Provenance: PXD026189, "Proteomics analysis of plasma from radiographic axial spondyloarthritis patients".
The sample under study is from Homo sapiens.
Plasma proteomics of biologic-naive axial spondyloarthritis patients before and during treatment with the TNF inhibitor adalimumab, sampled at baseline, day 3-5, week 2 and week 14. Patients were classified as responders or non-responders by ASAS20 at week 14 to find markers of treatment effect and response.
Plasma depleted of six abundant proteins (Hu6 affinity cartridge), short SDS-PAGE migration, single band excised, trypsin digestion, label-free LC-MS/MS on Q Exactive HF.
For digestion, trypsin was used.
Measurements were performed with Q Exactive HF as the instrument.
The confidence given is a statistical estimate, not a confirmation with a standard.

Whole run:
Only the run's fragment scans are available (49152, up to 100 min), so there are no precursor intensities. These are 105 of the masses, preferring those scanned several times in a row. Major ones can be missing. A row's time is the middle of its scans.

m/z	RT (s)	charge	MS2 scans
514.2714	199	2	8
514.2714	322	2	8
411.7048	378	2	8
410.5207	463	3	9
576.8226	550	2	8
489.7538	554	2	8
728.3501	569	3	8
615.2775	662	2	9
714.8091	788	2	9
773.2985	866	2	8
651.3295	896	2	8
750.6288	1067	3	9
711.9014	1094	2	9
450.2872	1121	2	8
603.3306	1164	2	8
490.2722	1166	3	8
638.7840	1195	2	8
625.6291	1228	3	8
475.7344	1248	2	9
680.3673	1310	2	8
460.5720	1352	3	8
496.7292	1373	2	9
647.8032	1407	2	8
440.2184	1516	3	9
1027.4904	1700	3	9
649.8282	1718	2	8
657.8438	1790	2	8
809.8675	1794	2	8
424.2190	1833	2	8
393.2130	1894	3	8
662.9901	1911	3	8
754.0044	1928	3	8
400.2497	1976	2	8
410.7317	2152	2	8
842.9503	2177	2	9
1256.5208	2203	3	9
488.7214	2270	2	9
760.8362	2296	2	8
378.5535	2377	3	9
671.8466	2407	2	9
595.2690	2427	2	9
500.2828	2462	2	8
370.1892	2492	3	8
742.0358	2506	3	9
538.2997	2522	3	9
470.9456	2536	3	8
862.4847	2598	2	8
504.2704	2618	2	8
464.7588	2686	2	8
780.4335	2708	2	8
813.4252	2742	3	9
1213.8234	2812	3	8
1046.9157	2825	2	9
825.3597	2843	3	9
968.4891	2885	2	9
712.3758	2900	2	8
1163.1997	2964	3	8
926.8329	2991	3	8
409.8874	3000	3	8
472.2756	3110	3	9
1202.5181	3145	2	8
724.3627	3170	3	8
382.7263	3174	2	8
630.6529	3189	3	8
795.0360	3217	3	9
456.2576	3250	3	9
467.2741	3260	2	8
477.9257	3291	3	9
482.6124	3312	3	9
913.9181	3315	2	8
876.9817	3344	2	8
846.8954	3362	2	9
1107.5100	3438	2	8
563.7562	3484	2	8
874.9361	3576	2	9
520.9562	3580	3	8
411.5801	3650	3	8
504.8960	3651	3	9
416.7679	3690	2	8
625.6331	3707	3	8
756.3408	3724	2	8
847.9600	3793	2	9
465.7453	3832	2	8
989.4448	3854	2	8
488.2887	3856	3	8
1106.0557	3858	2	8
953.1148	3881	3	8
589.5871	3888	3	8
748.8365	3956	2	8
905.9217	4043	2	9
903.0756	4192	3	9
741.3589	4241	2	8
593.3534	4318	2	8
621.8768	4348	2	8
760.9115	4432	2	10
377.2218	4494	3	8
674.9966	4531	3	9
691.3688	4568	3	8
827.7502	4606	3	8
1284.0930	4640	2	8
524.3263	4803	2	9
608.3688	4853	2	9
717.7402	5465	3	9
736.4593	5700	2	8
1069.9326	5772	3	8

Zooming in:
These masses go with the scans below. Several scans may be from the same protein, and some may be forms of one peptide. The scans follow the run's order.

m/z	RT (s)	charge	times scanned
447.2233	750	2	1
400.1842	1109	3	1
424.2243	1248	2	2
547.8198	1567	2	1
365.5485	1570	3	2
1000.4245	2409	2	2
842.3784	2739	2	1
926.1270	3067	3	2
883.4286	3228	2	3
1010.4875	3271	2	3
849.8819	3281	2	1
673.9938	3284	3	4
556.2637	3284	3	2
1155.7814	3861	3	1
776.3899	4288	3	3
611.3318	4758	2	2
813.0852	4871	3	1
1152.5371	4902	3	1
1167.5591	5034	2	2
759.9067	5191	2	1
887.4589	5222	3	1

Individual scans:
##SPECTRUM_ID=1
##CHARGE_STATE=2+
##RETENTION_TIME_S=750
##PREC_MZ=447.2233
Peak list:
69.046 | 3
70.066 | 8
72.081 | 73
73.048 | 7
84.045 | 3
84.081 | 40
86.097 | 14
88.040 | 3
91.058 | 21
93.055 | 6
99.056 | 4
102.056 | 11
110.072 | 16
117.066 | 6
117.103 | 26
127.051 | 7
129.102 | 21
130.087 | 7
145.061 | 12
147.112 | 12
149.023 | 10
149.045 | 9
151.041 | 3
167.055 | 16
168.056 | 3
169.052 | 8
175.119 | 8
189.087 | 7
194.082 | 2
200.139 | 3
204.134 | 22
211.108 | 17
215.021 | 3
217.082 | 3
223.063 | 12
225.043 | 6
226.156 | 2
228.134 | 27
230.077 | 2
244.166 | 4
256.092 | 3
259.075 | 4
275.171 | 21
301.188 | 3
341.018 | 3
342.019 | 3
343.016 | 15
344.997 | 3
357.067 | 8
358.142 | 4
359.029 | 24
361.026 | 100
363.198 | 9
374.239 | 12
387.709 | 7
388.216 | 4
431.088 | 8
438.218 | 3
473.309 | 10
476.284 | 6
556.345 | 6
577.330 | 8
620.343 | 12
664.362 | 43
Peptide: GSEM[Oxidation]VVAGK
Estimated probability: 99%
Marked peaks: {"y1": 147.112, "y2": 204.134, "y3": 275.171, "y4": 374.239, "y5": 473.309, "y6": 620.343, "b2": 145.061, "y1-H2O": 129.102, "y1-NH3": 130.087, "y6-CH4SO": 556.345, "b2-H2O": 127.051, "b3-H2O": 256.092, "a2": 117.066, "precursor-H2O^2": 438.218, "imm(V)": 72.081, "imm(E-H2O)": 84.045, "imm(K-NH3)": 84.081, "imm(E)": 102.056}
Probably co-isolated: VQSTITSR, charge 2, m/z 446.25; its peaks: y1 175.119, b2 228.134, y3 363.198, y4 476.284, y5 577.330, y6 664.362

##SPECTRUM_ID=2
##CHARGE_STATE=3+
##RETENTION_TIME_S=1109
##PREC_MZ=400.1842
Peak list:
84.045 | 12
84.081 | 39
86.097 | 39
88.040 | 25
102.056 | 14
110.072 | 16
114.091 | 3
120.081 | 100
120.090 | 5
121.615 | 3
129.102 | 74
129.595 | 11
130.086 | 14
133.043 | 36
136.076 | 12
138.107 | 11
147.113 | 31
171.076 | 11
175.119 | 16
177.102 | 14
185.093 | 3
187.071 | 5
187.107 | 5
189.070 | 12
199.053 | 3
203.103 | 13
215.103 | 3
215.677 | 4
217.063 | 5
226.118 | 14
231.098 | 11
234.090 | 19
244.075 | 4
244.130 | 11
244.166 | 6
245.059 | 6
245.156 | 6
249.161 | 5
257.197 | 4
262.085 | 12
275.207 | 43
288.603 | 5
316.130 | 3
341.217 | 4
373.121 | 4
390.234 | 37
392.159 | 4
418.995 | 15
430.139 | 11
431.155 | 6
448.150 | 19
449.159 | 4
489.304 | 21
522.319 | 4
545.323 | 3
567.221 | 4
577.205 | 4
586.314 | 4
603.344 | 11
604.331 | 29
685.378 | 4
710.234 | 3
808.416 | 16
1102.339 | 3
Peptide: C[Carbamidomethyl]TEGFN[Deamidated]VDKK
Estimated probability: 98%
Marked peaks: {"y1": 147.113, "y2": 275.207, "y2^2": 138.107, "y3": 390.234, "y4": 489.304, "y4^2": 245.156, "y5": 604.331, "y7": 808.416, "b2": 262.085, "b4": 448.150, "y1-H2O": 129.102, "y1-NH3": 130.086, "y2-H2O": 257.197, "y2-NH3^2": 129.595, "y3-NH3^2": 187.107, "y5-H2O": 586.314, "b2-H2O": 244.075, "b3-H2O": 373.121, "b4-H2O": 430.139, "b5-H2O": 577.205, "a1": 133.043, "a2": 234.090, "EG internal": 187.071, "TE-CO internal": 203.103, "N[Deamidated]V internal": 215.103, "TE internal": 231.098, "DK internal": 244.130, "imm(E-H2O)": 84.045, "imm(K-NH3)": 84.081, "imm(D)": 88.040, "imm(E)": 102.056, "imm(F)": 120.081}

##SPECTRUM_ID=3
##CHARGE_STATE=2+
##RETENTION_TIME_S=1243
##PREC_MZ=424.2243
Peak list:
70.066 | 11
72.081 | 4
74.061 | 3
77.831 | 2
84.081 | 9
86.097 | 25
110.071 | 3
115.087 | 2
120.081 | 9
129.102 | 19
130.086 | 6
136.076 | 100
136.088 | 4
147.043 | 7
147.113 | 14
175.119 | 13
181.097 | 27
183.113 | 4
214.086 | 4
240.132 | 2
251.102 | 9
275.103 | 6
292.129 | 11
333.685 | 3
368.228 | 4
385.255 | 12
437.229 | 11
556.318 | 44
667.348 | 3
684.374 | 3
Peptide: YQGNPLR
Estimated probability: 98%
Marked peaks: {"y1": 175.119, "y3": 385.255, "y5": 556.318, "y6": 684.374, "b2": 292.129, "y3-NH3": 368.228, "y6-NH3": 667.348, "b2-NH3": 275.103, "imm(P)": 70.066, "imm(L/I)": 86.097, "imm(Y)": 136.076}

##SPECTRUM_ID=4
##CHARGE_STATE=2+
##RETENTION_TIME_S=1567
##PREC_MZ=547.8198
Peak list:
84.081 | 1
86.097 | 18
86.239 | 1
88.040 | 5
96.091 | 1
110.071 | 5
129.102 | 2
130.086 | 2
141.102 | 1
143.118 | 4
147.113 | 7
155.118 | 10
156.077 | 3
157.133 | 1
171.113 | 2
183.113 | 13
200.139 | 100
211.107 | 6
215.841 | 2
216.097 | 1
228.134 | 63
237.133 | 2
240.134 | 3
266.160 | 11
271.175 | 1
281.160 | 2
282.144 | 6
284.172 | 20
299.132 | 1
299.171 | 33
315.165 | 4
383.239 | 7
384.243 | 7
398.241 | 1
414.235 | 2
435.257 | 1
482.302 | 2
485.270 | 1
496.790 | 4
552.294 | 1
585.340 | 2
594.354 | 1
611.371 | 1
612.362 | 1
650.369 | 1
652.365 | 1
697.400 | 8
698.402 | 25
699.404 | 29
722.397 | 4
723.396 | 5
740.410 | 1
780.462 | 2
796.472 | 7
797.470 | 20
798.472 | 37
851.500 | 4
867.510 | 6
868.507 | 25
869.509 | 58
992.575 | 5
Peptide: NLAVSQVVHK
Estimated probability: 99%
Marked peaks: {"y1": 147.113, "y2": 284.172, "y3": 383.239, "y4": 482.302, "y6": 697.400, "y7": 796.472, "y8": 867.510, "b2": 228.134, "b3": 299.171, "b4": 398.241, "b5": 485.270, "y1-H2O": 129.102, "y1-NH3": 130.086, "y2-H2O": 266.160, "b2-NH3": 211.107, "b3-H2O": 281.160, "b3-NH3": 282.144, "a2": 200.139, "a3": 271.175, "AV-CO internal": 143.118, "AV internal": 171.113, "SQ internal": 216.097, "VH internal": 237.133, "VSQ internal": 315.165, "VSQV internal": 414.235, "imm(K-NH3)": 84.081, "imm(L/I)": 86.097, "imm(H)": 110.071}

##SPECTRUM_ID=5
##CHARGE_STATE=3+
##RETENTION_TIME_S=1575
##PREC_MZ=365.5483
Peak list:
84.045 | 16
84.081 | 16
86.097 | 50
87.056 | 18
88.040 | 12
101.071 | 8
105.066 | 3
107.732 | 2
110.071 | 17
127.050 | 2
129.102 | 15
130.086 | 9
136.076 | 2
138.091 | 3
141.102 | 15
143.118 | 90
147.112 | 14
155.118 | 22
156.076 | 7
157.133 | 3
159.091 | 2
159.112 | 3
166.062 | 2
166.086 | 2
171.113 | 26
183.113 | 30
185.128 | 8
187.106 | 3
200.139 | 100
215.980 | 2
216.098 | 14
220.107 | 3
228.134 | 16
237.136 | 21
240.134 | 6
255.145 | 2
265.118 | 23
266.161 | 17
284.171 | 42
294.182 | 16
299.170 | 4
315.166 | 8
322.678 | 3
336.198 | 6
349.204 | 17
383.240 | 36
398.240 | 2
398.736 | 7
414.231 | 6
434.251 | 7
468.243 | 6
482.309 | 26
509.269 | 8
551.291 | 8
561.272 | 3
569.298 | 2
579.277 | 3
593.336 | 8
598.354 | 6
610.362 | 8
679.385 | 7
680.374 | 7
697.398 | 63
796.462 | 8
The same neutral mass as scan 4, in a different charge state and at about the same time. The peaks in common include that scan's b3, b4, y1, y2, y3, y4, y6 and y7.
Peptide: NLAVSQVVHK
Estimated probability: 99%
Marked peaks: {"y1": 147.112, "y2": 284.171, "y3": 383.240, "y4": 482.309, "y5": 610.362, "y6": 697.398, "y6^2": 349.204, "y7": 796.462, "y7^2": 398.736, "y8^2": 434.251, "b2": 228.134, "b3": 299.170, "b4": 398.240, "y1-H2O": 129.102, "y1-NH3": 130.086, "y2-H2O": 266.161, "y5-NH3": 593.336, "y6-H2O": 679.385, "y6-NH3": 680.374, "b5-NH3": 468.243, "a1": 87.056, "a2": 200.139, "AV-CO internal": 143.118, "LA-CO internal": 157.133, "VS-CO internal": 159.112, "AV internal": 171.113, "LA internal": 185.128, "VS internal": 187.106, "SQ internal": 216.098, "VH internal": 237.136, "VSQ internal": 315.166, "VSQV internal": 414.231, "imm(Q-NH3)": 84.045, "imm(K-NH3)": 84.081, "imm(L/I)": 86.097, "imm(Q)": 101.071, "imm(H)": 110.071}

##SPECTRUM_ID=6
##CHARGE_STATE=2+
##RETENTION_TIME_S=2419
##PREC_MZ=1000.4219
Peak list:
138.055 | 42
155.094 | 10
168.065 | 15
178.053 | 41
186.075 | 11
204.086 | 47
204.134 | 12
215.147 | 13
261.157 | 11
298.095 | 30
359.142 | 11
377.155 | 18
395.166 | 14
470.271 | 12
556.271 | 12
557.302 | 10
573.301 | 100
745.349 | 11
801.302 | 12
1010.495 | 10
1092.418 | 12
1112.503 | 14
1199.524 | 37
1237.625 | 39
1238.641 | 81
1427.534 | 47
Peptide: HC[Carbamidomethyl]ETC[Carbamidomethyl]ISGFYGDPTNGGK
Estimated probability: 90%
Marked peaks: {"y2": 204.134, "y3": 261.157, "y6": 573.301, "y8": 745.349, "y11": 1112.503, "y12": 1199.524, "b2": 298.095, "b6": 801.302, "b9": 1092.418, "b12": 1427.534, "y6-NH3": 556.271}

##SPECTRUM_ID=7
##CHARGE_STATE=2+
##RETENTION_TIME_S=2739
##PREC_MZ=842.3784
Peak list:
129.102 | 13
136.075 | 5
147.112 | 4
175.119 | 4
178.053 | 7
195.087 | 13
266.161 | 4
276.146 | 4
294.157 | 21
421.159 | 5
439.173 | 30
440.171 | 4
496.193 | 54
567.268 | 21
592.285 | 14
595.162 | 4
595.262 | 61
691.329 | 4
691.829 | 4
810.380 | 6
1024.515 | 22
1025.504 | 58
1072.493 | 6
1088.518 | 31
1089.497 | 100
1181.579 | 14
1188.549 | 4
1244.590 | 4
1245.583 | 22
Peptide: DWHGVPGQ[Deamidated]VDAAM[Oxidation]AGR
Estimated probability: 80%
Marked peaks: {"y1": 175.119, "y6": 592.285, "y11": 1089.497, "y13": 1245.583, "y14^2": 691.829, "b3": 439.173, "b4": 496.193, "b5": 595.262, "y11-CH4SO": 1025.504, "b3-H2O": 421.159, "a5": 567.268, "precursor-CH4SO^2": 810.380, "HG internal": 195.087, "HGV internal": 294.157}

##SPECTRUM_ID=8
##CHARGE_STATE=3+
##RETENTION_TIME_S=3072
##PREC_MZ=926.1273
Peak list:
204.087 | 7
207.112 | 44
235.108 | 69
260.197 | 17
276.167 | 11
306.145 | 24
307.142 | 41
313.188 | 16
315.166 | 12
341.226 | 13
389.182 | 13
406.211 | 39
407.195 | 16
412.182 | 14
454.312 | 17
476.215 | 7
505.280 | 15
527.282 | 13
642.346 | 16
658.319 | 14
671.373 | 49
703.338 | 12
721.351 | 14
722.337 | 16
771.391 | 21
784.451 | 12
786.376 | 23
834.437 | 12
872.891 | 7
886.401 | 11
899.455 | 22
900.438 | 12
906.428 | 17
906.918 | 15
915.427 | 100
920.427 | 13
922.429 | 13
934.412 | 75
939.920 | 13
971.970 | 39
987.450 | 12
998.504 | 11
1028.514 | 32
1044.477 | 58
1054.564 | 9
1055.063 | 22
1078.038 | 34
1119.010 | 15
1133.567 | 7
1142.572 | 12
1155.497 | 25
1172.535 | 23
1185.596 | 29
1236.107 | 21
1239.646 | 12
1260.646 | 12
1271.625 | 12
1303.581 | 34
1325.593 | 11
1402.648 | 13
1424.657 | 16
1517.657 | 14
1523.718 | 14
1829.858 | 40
Peptide: YAATSQVLLPSKDVMQGTDEHVVC[Carbamidomethyl]K
Estimated probability: 99%
Marked peaks: {"y2": 307.142, "y3": 406.211, "y4": 505.280, "y5": 642.346, "y6": 771.391, "y7": 886.401, "y8": 987.450, "y9": 1044.477, "y10": 1172.535, "y11": 1303.581, "y12": 1402.648, "y13": 1517.657, "y16": 1829.858, "y16^2": 915.427, "y17^2": 971.970, "y18^2": 1028.514, "y19^2": 1078.038, "y21^2": 1185.596, "y22^2": 1236.107, "y23^2": 1271.625, "b2": 235.108, "b3": 306.145, "b4": 407.195, "b7": 721.351, "b8": 834.437, "y10-NH3": 1155.497, "y16-H2O^2": 906.428, "y16-NH3^2": 906.918, "y20-NH3^2": 1133.567, "b4-H2O": 389.182, "b5-H2O": 476.215, "b7-H2O": 703.338, "a2": 207.112, "PSK internal": 313.188, "SQV internal": 315.166, "PSKDV internal": 527.282, "PSKDVM internal": 658.319}
Probably co-isolated: ALRLPPTTTC[Carbamidomethyl]QQQKEELLPAQDIK, charge 3, m/z 926.83; its peaks: y2 260.197, b3 341.226, b4 454.312, y6 671.373, y7 784.451, b11 1239.646

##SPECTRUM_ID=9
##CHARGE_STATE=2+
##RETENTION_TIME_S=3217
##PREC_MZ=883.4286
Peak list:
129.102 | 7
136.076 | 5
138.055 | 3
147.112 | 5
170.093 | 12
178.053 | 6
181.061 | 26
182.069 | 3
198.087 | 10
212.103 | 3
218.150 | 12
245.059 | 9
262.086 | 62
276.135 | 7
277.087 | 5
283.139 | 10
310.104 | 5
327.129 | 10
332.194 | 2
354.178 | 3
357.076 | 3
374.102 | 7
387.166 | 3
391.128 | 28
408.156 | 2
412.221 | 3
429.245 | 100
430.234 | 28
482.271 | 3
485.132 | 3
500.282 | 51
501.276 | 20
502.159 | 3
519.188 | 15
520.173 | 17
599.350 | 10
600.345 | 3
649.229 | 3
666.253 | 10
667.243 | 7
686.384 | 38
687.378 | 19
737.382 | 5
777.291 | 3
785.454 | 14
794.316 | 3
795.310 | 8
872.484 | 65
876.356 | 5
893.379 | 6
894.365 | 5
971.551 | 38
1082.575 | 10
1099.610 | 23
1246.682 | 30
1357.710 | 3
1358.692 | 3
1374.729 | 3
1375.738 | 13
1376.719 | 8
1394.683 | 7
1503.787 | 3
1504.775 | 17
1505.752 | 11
Peptide: NM[Oxidation]EQFQVSVSVAPNAK at M+1
Estimated probability: 80%
Close rivals: NM[Oxidation]EQ[Deamidated]FQVSVSVAPNAK, 10%
Deamidation and a 13C precursor both add about 1 Da.
Marked peaks, assuming the first: {"y1": 147.112, "y2": 218.150, "y3": 332.194, "y4": 429.245, "y5": 500.282, "y6": 599.350, "y7": 686.384, "y8": 785.454, "y9": 872.484, "y10": 971.551, "y11": 1099.610, "y12": 1246.682, "y13": 1374.729, "y14": 1503.787, "b2": 262.086, "b3": 391.128, "b4": 519.188, "b5": 666.253, "b6": 794.316, "b7": 893.379, "y1-H2O": 129.102, "y4-NH3": 412.221, "y11-NH3": 1082.575, "y13-NH3": 1357.710, "b2-CH4SO": 198.087, "b2-NH3": 245.059, "b3-CH4SO": 327.129, "b3-NH3": 374.102, "b4-NH3": 502.159, "b5-NH3": 649.229, "b6-NH3": 777.291, "b7-NH3": 876.356, "PN internal": 212.103, "QF internal": 276.135, "M[Oxidation]E internal": 277.087, "APN internal": 283.139, "APNA internal": 354.178, "y13 M+1": 1375.738}

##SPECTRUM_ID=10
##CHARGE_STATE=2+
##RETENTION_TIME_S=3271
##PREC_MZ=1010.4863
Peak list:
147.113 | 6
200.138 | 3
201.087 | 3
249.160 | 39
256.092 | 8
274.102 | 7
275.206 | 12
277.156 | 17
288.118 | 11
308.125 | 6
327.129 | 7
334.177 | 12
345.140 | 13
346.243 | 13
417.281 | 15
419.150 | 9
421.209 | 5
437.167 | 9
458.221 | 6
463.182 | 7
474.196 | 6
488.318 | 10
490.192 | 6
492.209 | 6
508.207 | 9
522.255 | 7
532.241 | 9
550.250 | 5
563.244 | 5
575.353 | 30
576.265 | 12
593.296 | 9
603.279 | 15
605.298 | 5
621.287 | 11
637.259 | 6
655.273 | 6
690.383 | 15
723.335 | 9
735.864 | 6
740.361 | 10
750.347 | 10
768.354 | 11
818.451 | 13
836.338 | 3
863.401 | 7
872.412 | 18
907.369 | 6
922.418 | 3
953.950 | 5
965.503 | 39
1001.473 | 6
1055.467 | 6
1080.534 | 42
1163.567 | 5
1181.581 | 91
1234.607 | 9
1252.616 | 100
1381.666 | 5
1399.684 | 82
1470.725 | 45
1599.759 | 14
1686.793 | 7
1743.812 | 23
Peptide: LYGSEAFATDFQDSAAAKK
Estimated probability: 99%
Marked peaks: {"y1": 147.113, "y2": 275.206, "y3": 346.243, "y4": 417.281, "y5": 488.318, "y6": 575.353, "y7": 690.383, "y9": 965.503, "y10": 1080.534, "y11": 1181.581, "y12": 1252.616, "y13": 1399.684, "y14": 1470.725, "y14^2": 735.864, "y15": 1599.759, "y16": 1686.793, "y17": 1743.812, "y17^2": 872.412, "y18^2": 953.950, "b2": 277.156, "b3": 334.177, "b4": 421.209, "b5": 550.250, "b6": 621.287, "b7": 768.354, "b10": 1055.467, "y11-H2O": 1163.567, "y12-H2O": 1234.607, "y13-H2O": 1381.666, "y17-H2O^2": 863.401, "b5-H2O": 532.241, "b6-H2O": 603.279, "b7-H2O": 750.347, "b9-H2O": 922.418, "a2": 249.160, "a5": 522.255, "a6": 593.296, "a7": 740.361, "precursor-H2O^2": 1001.473, "AK internal": 200.138, "EA internal": 201.087, "GSE-H2O internal": 256.092, "GSE internal": 274.102, "SEA internal": 288.118, "YGS internal": 308.125, "GSEA internal": 345.140, "YGSE internal": 437.167, "TDFQ internal": 492.209}

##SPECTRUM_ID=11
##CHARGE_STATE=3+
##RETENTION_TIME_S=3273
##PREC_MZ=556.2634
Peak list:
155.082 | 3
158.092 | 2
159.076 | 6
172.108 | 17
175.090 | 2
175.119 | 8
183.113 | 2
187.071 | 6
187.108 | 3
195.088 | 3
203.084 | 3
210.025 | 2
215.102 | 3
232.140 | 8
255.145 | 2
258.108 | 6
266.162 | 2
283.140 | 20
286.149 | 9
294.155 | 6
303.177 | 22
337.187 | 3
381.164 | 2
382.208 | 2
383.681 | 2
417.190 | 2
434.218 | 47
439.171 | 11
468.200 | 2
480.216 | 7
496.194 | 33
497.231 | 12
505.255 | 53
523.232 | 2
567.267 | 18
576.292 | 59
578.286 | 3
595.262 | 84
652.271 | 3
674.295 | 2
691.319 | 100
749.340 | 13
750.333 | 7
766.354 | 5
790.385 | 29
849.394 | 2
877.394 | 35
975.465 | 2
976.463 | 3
Peptide: DWHGVPGQVDAAMAGR
Estimated probability: 99%
Marked peaks: {"y1": 175.119, "y2": 232.140, "y3": 303.177, "y4": 434.218, "y5": 505.255, "y6": 576.292, "y7": 691.319, "y8": 790.385, "y10": 975.465, "b3": 439.171, "b4": 496.194, "b5": 595.262, "b7": 749.340, "b8": 877.394, "b9": 976.463, "y1-NH3": 158.092, "y3-NH3": 286.149, "y4-NH3": 417.190, "a4": 468.200, "a5": 567.267, "a8": 849.394, "PG internal": 155.082, "DA-CO internal": 159.076, "AM-CO internal": 175.090, "DA internal": 187.071, "VD-CO internal": 187.108, "HG internal": 195.088, "AM internal": 203.084, "VD internal": 215.102, "DAA internal": 258.108, "PGQ internal": 283.140, "HGV internal": 294.155, "WHG internal": 381.164, "VPGQ internal": 382.208, "PGQVD internal": 497.231}

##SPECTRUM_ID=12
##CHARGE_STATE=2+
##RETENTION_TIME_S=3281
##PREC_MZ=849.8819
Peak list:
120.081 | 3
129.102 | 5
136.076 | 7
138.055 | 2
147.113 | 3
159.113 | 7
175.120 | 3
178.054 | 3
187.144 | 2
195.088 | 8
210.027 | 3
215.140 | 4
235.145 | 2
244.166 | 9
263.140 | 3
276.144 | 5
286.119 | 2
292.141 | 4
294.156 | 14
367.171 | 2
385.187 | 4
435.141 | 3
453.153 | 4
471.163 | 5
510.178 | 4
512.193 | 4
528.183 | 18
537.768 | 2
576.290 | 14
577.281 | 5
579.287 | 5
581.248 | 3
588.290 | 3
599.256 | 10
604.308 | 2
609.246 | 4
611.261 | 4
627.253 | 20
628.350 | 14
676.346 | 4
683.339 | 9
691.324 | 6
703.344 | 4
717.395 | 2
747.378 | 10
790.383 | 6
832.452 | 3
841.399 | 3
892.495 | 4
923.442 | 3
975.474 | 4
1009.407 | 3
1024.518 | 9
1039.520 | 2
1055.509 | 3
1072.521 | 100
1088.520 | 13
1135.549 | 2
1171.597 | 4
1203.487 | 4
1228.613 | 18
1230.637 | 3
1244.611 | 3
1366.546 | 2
Relative to scan 11, this peptide measures about 31.98 Da heavier. Shared peaks include that scan's y1, y6, y7, y8 and y10. Moved by the same mass: that scan's b3 to 471.163, b4 to 528.183, b5 to 627.253.
Peptide: DW[Dioxidation]HGVPGQVDAAMAGR
Estimated probability: 90%
Marked peaks: {"y1": 175.120, "y6": 576.290, "y7": 691.324, "y8": 790.383, "y10": 975.474, "y11": 1072.521, "y12": 1171.597, "y13": 1228.613, "y14^2": 683.339, "b3": 471.163, "b4": 528.183, "b5": 627.253, "y11-NH3": 1055.509, "b3-H2O": 453.153, "b4-H2O": 510.178, "b5-H2O": 609.246, "a5": 599.256, "HG internal": 195.088, "HGV internal": 294.156}

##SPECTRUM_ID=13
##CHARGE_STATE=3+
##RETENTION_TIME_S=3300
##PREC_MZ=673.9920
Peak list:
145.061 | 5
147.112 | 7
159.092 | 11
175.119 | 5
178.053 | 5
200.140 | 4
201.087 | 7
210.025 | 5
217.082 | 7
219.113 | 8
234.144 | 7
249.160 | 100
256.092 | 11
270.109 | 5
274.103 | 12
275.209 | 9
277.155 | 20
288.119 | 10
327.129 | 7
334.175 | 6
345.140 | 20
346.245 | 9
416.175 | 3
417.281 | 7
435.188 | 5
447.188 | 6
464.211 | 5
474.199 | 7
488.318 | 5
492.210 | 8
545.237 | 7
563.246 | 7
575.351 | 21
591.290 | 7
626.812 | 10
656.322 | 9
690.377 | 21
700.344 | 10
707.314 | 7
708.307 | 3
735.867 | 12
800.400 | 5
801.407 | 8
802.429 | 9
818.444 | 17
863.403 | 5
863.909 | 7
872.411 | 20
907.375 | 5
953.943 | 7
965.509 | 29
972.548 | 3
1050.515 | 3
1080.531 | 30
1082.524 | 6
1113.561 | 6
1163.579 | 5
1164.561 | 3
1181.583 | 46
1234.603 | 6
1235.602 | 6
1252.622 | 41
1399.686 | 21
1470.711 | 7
The same neutral mass as scan 10, in a different charge state and at about the same time. Recurring here: scan 10's y10, y11, y12, y13, y14, y14^2, y17^2 and y18^2.
Peptide: LYGSEAFATDFQDSAAAKK
Estimated probability: 99%
Marked peaks: {"y1": 147.112, "y2": 275.209, "y3": 346.245, "y4": 417.281, "y5": 488.318, "y6": 575.351, "y7": 690.377, "y8": 818.444, "y9": 965.509, "y10": 1080.531, "y11": 1181.583, "y11^2": 591.290, "y12": 1252.622, "y12^2": 626.812, "y13": 1399.686, "y13^2": 700.344, "y14": 1470.711, "y14^2": 735.867, "y17^2": 872.411, "y18^2": 953.943, "b2": 277.155, "b3": 334.175, "y8-NH3": 801.407, "y11-H2O": 1163.579, "y11-NH3": 1164.561, "y12-H2O": 1234.603, "y12-NH3": 1235.602, "y17-H2O^2": 863.403, "y17-NH3^2": 863.909, "a2": 249.160, "GS internal": 145.061, "AK internal": 200.140, "EA internal": 201.087, "SE internal": 217.082, "AF internal": 219.113, "GSE-H2O internal": 256.092, "SEA-H2O internal": 270.109, "GSE internal": 274.103, "SEA internal": 288.119, "GSEA internal": 345.140, "SEAF internal": 435.188, "TDFQ internal": 492.210}

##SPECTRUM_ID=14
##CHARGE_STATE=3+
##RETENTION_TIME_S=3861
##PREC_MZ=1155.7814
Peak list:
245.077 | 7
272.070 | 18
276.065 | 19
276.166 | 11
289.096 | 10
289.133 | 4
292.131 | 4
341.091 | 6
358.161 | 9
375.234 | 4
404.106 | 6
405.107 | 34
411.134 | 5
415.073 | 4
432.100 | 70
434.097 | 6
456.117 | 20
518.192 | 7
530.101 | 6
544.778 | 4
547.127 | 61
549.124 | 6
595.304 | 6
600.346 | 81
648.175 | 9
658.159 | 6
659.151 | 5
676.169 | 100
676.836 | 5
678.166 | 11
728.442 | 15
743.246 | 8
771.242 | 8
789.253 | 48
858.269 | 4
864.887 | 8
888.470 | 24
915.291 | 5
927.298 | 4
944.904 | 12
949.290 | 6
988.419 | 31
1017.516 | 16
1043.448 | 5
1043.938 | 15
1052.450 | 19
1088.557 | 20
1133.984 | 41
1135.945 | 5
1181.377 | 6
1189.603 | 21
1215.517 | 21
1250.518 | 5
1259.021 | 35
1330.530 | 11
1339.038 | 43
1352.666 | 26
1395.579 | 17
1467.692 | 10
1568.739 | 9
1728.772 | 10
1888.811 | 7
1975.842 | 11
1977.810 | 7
Peptide: C[Carbamidomethyl]Q[Ammonia-loss]C[Carbamidomethyl]DELC[Carbamidomethyl]SYYQSC[Carbamidomethyl]C[Carbamidomethyl]TDYTAEC[Carbamidomethyl]KPQVTR
Estimated probability: 75%
Marked peaks: {"y2": 276.166, "y3": 375.234, "y5": 600.346, "y6": 728.442, "y7": 888.470, "y8": 1017.516, "y9": 1088.557, "y9^2": 544.778, "y10": 1189.603, "y10^2": 595.304, "y11": 1352.666, "y11^2": 676.836, "y12": 1467.692, "y13": 1568.739, "y14": 1728.772, "y14^2": 864.887, "y15": 1888.811, "y15^2": 944.904, "y16": 1975.842, "y16^2": 988.419, "y17^2": 1052.450, "y18^2": 1133.984, "y19^2": 1215.517, "y20^2": 1259.021, "y21^2": 1339.038, "y22^2": 1395.579, "b2": 272.070, "b3": 432.100, "b4": 547.127, "b5": 676.169, "b6": 789.253, "b7": 949.290, "y17-H2O^2": 1043.448, "y17-NH3^2": 1043.938, "y20-NH3^2": 1250.518, "y21-NH3^2": 1330.530, "b3-NH3": 415.073, "b4-NH3": 530.101, "b5-H2O": 658.159, "b5-NH3": 659.151, "b6-H2O": 771.242, "b9-H2O": 1181.377, "a3": 404.106, "a5": 648.175, "DE internal": 245.077, "C[Carbamidomethyl]D internal": 276.065, "C[Carbamidomethyl]K internal": 289.133, "YQ internal": 292.131, "DEL internal": 358.161, "C[Carbamidomethyl]DE internal": 405.107, "C[Carbamidomethyl]SY internal": 411.134, "C[Carbamidomethyl]DEL internal": 518.192}

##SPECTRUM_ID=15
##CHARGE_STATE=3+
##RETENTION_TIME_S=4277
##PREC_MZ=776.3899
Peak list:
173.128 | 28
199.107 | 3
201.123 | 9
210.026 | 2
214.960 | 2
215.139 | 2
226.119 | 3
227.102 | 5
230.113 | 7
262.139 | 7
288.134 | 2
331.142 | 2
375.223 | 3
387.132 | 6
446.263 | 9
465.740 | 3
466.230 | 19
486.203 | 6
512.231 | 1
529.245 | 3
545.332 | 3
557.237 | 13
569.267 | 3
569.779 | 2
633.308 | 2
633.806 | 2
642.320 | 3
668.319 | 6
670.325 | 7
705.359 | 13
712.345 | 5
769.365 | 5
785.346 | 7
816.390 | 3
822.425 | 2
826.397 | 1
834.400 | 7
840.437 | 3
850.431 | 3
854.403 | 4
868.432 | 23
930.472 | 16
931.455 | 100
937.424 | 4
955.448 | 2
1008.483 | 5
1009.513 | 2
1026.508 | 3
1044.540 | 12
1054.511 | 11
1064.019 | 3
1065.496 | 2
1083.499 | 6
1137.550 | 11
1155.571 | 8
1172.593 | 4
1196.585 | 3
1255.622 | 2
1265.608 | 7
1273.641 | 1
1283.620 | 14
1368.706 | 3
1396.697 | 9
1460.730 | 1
Peptide: SITC[Carbamidomethyl]IHGVWTQLPQC[Carbamidomethyl]VAIDK at M+1
Estimated probability: 90%
Marked peaks: {"y2": 262.139, "y3": 375.223, "y4": 446.263, "y5": 545.332, "y6": 705.359, "y8": 930.472, "y8^2": 465.740, "b2": 201.123, "b6": 712.345, "b7": 769.365, "b8": 868.432, "b9": 1054.511, "b10": 1155.571, "b11": 1283.620, "b11^2": 642.320, "b12": 1396.697, "y7-NH3": 816.390, "y11-NH3": 1255.622, "b8-H2O": 850.431, "b10-H2O": 1137.550, "b11-H2O": 1265.608, "b11-H2O^2": 633.308, "b11-NH3^2": 633.806, "a2": 173.128, "a8": 840.437, "a12": 1368.706, "IT internal": 215.139, "PQ internal": 226.119, "TQ internal": 230.113, "WT internal": 288.134, "C[Carbamidomethyl]VA internal": 331.142, "TC[Carbamidomethyl]IH internal": 512.231}

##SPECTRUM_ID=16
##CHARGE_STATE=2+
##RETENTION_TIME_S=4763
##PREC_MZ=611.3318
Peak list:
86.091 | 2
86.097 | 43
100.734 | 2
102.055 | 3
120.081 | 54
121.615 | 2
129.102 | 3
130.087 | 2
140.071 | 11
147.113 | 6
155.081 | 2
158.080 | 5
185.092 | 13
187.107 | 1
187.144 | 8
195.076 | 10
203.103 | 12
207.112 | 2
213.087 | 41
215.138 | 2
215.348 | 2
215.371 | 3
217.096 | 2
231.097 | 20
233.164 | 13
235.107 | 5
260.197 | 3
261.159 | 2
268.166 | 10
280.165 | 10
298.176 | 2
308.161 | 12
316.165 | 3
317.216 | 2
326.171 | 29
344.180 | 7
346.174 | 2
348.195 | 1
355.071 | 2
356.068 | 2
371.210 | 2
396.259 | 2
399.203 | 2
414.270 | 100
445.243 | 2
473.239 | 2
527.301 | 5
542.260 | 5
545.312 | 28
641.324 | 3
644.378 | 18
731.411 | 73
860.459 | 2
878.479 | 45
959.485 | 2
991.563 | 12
Peptide: ETLFSVMPGLK
Estimated probability: 99%
Marked peaks: {"y1": 147.113, "y2": 260.197, "y3": 317.216, "y4": 414.270, "y5": 545.312, "y6": 644.378, "y7": 731.411, "y8": 878.479, "y9": 991.563, "b2": 231.097, "b3": 344.180, "y1-H2O": 129.102, "y1-NH3": 130.087, "y4-H2O": 396.259, "b2-H2O": 213.087, "b3-H2O": 326.171, "b4-H2O": 473.239, "a1": 102.055, "a2": 203.103, "PG internal": 155.081, "SV internal": 187.107, "TL-CO internal": 187.144, "FS-CO internal": 207.112, "TL internal": 215.138, "FS-H2O internal": 217.096, "LF-CO internal": 233.164, "FS internal": 235.107, "LF internal": 261.159, "PGL internal": 268.166, "MPGL internal": 399.203, "imm(L/I)": 86.097, "imm(F)": 120.081}

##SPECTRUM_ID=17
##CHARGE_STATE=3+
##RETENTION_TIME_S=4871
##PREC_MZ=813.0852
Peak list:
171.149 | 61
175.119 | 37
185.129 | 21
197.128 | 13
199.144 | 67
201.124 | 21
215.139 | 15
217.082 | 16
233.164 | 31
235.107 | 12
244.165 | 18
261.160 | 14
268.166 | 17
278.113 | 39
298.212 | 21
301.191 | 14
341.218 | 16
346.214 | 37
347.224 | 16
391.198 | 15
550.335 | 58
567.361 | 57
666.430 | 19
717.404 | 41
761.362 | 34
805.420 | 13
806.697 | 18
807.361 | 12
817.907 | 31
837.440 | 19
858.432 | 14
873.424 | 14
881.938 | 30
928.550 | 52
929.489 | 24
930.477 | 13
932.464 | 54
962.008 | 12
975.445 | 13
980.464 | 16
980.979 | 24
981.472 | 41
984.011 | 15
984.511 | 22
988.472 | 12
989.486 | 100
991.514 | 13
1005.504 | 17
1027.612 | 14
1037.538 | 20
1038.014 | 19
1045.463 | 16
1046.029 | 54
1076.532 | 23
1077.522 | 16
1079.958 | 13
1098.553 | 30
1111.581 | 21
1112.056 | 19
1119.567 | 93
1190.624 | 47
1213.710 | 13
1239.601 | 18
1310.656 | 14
Peptide: VVFLNTQLC[Carbamidomethyl]Q[Deamidated]FRPDAFGGLPR at M+1
Estimated probability: 90%
Marked peaks: {"y1": 175.119, "y7": 717.404, "y9": 929.489, "y13^2": 761.362, "y14^2": 817.907, "y15^2": 881.938, "y16^2": 932.464, "y17^2": 989.486, "y18^2": 1046.029, "y19^2": 1119.567, "b2": 199.144, "b3": 346.214, "y15-NH3^2": 873.424, "y17-H2O^2": 980.464, "y17-NH3^2": 980.979, "a2": 171.149, "FL-CO internal": 233.164, "FL internal": 261.160, "GLP internal": 268.166, "y17-NH3^2 M+1": 981.472}

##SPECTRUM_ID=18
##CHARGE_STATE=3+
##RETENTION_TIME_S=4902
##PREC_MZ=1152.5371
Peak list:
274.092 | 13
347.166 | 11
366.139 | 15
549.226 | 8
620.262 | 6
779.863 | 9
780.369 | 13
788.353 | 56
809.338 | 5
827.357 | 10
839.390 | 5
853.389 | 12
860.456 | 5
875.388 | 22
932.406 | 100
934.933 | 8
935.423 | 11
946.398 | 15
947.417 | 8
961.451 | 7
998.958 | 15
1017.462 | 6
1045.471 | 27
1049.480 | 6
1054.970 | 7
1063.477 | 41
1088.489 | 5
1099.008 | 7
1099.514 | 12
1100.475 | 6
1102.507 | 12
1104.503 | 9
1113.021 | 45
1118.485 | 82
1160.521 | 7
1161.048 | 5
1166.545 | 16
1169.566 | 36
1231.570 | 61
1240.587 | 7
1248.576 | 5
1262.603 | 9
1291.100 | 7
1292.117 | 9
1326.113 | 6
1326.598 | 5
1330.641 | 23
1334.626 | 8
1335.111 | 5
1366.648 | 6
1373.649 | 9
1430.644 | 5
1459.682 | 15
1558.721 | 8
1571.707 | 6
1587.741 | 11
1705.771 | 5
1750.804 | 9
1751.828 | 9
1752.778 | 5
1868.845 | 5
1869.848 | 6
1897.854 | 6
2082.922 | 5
Peptide: DTDRFSSHVGGTLGQFYQEVLWGSPAASDDGR
Estimated probability: 99%
Marked peaks: {"y3": 347.166, "y5": 549.226, "y6": 620.262, "y8": 788.353, "y9": 875.388, "y10": 932.406, "y11": 1118.485, "y12": 1231.570, "y13": 1330.641, "y14": 1459.682, "y15": 1587.741, "y16": 1750.804, "y17": 1897.854, "y19": 2082.922, "b7": 809.338, "b8": 946.398, "b9": 1045.471, "b10": 1102.507, "b13": 1373.649, "b14": 1430.644, "b15": 1558.721, "b15^2": 779.863, "b16": 1705.771, "b16^2": 853.389, "b17": 1868.845, "b17^2": 934.933, "b18^2": 998.958, "b19^2": 1063.477, "b20^2": 1113.021, "b21^2": 1169.566, "b22^2": 1262.603, "b23^2": 1291.100, "b24^2": 1334.626, "y11-H2O": 1100.475, "b19-NH3^2": 1054.970, "b20-NH3^2": 1104.503, "b21-NH3^2": 1161.048, "b24-NH3^2": 1326.113, "b15^2 M+1": 780.369, "b17 M+1": 1869.848}

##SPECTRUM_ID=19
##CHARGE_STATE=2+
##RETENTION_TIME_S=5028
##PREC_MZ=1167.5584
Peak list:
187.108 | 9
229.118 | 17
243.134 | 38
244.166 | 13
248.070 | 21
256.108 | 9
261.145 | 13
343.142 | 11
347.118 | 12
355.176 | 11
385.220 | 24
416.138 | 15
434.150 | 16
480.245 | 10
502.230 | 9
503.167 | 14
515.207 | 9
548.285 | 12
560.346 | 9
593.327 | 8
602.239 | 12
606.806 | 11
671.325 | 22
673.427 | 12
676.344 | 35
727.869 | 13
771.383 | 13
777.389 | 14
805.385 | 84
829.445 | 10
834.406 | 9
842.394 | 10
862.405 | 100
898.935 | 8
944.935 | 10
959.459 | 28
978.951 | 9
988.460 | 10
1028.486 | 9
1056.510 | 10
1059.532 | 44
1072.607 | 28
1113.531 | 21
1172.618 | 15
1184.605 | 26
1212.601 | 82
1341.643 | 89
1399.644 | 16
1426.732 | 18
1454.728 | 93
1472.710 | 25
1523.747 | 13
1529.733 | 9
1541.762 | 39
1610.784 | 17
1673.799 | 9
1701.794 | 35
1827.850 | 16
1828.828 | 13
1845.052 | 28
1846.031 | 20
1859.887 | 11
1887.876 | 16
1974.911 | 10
Peptide: RLDYQEGPPGVEISC[Carbamidomethyl]WSVEL
Estimated probability: 99%
Marked peaks: {"y2": 261.145, "y13": 1472.710, "y14": 1529.733, "b3": 385.220, "b4": 548.285, "b5": 676.344, "b6": 805.385, "b7": 862.405, "b8": 959.459, "b9": 1056.510, "b10": 1113.531, "b11": 1212.601, "b11^2": 606.806, "b12": 1341.643, "b12^2": 671.325, "b13": 1454.728, "b13^2": 727.869, "b14": 1541.762, "b14^2": 771.383, "b15": 1701.794, "b16": 1887.876, "b17": 1974.911, "y2-H2O": 243.134, "b14-H2O": 1523.747, "b15-H2O^2": 842.394, "b17-H2O^2": 978.951, "b18-H2O^2": 1028.486, "a6": 777.389, "a7": 834.406, "a11": 1184.605, "a13": 1426.732, "a15": 1673.799, "a16": 1859.887, "SV internal": 187.108, "LD internal": 229.118, "SC[Carbamidomethyl] internal": 248.070, "C[Carbamidomethyl]W internal": 347.118, "SC[Carbamidomethyl]W-H2O internal": 416.138, "SC[Carbamidomethyl]W internal": 434.150, "PPGVE internal": 480.245, "WSVE internal": 502.230, "PPGVEI internal": 593.327}

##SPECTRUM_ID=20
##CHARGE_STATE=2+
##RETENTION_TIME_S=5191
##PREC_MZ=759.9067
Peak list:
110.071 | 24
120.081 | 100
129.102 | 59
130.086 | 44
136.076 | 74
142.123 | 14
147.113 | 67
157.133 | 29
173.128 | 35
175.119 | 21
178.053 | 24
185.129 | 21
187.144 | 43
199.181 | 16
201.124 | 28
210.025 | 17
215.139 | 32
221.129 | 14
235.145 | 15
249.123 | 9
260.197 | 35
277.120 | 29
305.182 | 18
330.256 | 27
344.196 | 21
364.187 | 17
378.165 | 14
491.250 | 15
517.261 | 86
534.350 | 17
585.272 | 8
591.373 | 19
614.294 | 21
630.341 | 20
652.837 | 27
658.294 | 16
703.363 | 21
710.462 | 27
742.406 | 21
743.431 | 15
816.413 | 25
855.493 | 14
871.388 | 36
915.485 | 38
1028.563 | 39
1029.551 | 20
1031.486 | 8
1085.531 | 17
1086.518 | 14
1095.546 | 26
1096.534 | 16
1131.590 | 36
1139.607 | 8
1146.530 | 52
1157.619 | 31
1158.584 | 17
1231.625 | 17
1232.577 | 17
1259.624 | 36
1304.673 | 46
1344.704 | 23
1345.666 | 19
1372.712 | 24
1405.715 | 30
Peptide: ITFELVYEELLK, carrying a sodium ion in place of a proton (+21.982 Da) at an undetermined site
Estimated probability: 90%
Marked peaks: {"y1": 147.113, "y2": 260.197, "y6": 816.413, "y7": 915.485, "y8": 1028.563, "y9": 1157.619, "y10": 1304.673, "y10^2": 652.837, "y11": 1405.715, "y11^2": 703.363, "b2": 215.139, "b4": 491.250, "b9": 1146.530, "b10": 1259.624, "b11": 1372.712, "y1-H2O": 129.102, "y1-NH3": 130.086, "y9-H2O": 1139.607, "b3-H2O": 344.196, "a2": 187.144, "a10": 1231.625, "a11": 1344.704, "TF-CO internal": 221.129, "TF internal": 249.123, "FE internal": 277.120, "TFE internal": 378.165, "imm(F)": 120.081, "imm(Y)": 136.076}

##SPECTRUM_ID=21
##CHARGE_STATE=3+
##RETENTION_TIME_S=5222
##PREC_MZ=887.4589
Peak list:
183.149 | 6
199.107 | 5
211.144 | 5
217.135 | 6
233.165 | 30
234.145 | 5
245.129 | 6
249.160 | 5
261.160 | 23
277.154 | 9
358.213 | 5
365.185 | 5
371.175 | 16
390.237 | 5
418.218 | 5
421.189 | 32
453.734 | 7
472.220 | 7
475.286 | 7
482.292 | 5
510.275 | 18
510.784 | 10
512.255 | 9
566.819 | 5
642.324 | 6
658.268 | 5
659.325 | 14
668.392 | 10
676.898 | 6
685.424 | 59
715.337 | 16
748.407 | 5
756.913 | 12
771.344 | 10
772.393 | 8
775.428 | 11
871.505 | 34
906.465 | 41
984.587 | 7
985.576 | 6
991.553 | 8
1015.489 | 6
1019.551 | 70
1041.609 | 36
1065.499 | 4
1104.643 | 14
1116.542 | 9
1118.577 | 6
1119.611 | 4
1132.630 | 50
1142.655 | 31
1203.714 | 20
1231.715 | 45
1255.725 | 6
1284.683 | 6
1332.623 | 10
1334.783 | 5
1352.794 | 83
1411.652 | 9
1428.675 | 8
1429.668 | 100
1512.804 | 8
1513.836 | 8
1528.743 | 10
Peptide: FNRPFLMIIVPTDTQ[Deamidated]NIFFMSK
Estimated probability: 60%
Close rivals: FNRPFLMIIVPTDTQN[Deamidated]IFFMSK, 40%
The site of the modification is ambiguous.
Marked peaks, assuming the first: {"y2": 234.145, "y3": 365.185, "y4": 512.255, "y5": 659.325, "y6": 772.393, "y8": 1015.489, "y9": 1116.542, "y11": 1332.623, "y12": 1429.668, "y12^2": 715.337, "y13": 1528.743, "b3": 418.218, "b6": 775.428, "b7": 906.465, "b7^2": 453.734, "b8": 1019.551, "b8^2": 510.275, "b9": 1132.630, "b9^2": 566.819, "b10": 1231.715, "y12-H2O": 1411.652, "a8": 991.553, "a9": 1104.643, "a10": 1203.714, "PT internal": 199.107, "PF-CO internal": 217.135, "FL-CO internal": 233.165, "PF internal": 245.129, "FL internal": 261.160, "PFL internal": 358.213, "PTDTQ[Deamidated]N internal": 658.268}

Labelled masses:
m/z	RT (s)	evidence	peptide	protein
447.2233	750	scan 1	GSEM[Oxidation]VVAGK	ITIH4
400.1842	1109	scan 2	C[Carbamidomethyl]TEGFN[Deamidated]VDKK	VTN
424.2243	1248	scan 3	YQGNPLR	ATRN
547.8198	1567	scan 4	NLAVSQVVHK	SERPINA3
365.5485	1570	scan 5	NLAVSQVVHK	SERPINA3
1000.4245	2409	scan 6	HC[Carbamidomethyl]ETC[Carbamidomethyl]ISGFYGDPTNGGK	ATRN
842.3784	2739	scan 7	DWHGVPGQ[Deamidated]VDAAM[Oxidation]AGR (uncertain)	VTN, if the peptide is right
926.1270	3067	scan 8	YAATSQVLLPSKDVMQGTDEHVVC[Carbamidomethyl]K	IGHM
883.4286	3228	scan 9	NM[Oxidation]EQFQVSVSVAPNAK at M+1 (uncertain)	ITIH4
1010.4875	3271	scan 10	LYGSEAFATDFQDSAAAKK	SERPINA3
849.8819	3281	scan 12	DW[Dioxidation]HGVPGQVDAAMAGR	VTN
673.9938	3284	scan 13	LYGSEAFATDFQDSAAAKK	SERPINA3
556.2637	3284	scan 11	DWHGVPGQVDAAMAGR	VTN
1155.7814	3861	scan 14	C[Carbamidomethyl]Q[Ammonia-loss]C[Carbamidomethyl]DELC[Carbamidomethyl]SYYQSC[Carbamidomethyl]C[Carbamidomethyl]TDYTAEC[Carbamidomethyl]KPQVTR (uncertain)	VTN, if the peptide is right
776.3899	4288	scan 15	SITC[Carbamidomethyl]IHGVWTQLPQC[Carbamidomethyl]VAIDK at M+1	CFH
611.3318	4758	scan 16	ETLFSVMPGLK	ITIH4
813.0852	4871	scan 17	VVFLNTQLC[Carbamidomethyl]Q[Deamidated]FRPDAFGGLPR at M+1	CPN2
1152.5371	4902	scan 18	DTDRFSSHVGGTLGQFYQEVLWGSPAASDDGR	ITIH4
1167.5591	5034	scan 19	RLDYQEGPPGVEISC[Carbamidomethyl]WSVEL	ITIH4
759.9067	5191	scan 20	ITFELVYEELLK and a sodium ion in place of a proton (+21.982 Da), position not fixed by the fragments	ITIH4
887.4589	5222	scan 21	FNRPFLMIIVPTDTQ[Deamidated]NIFFMSK (site uncertain)	SERPINA3

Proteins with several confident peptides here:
- Scans 1, 9, 16, 18, 19 and 20: 6 peptides of Inter-alpha-trypsin inhibitor heavy chain H4 (ITIH4, Q14624). These scans cover residues 124-151, 488-496, 816-826, 863-894 and 911-930 of its 930 residues.
- Scans 2, 11 and 12: 2 peptides of Vitronectin (VTN, P04004). These scans cover residues 28-37 and 338-353 of its 478 residues. Scans 7 and 14 may belong here too.
- Scans 3 and 6: 2 peptides of Attractin (ATRN, O75882). These scans cover residues 1088-1105 and 1146-1152 of its 1429 residues.
- Scans 4, 5, 10, 13 and 21: 3 peptides of Alpha-1-antichymotrypsin (SERPINA3, P01011). These scans cover residues 160-178, 351-360 and 395-416 of its 423 residues.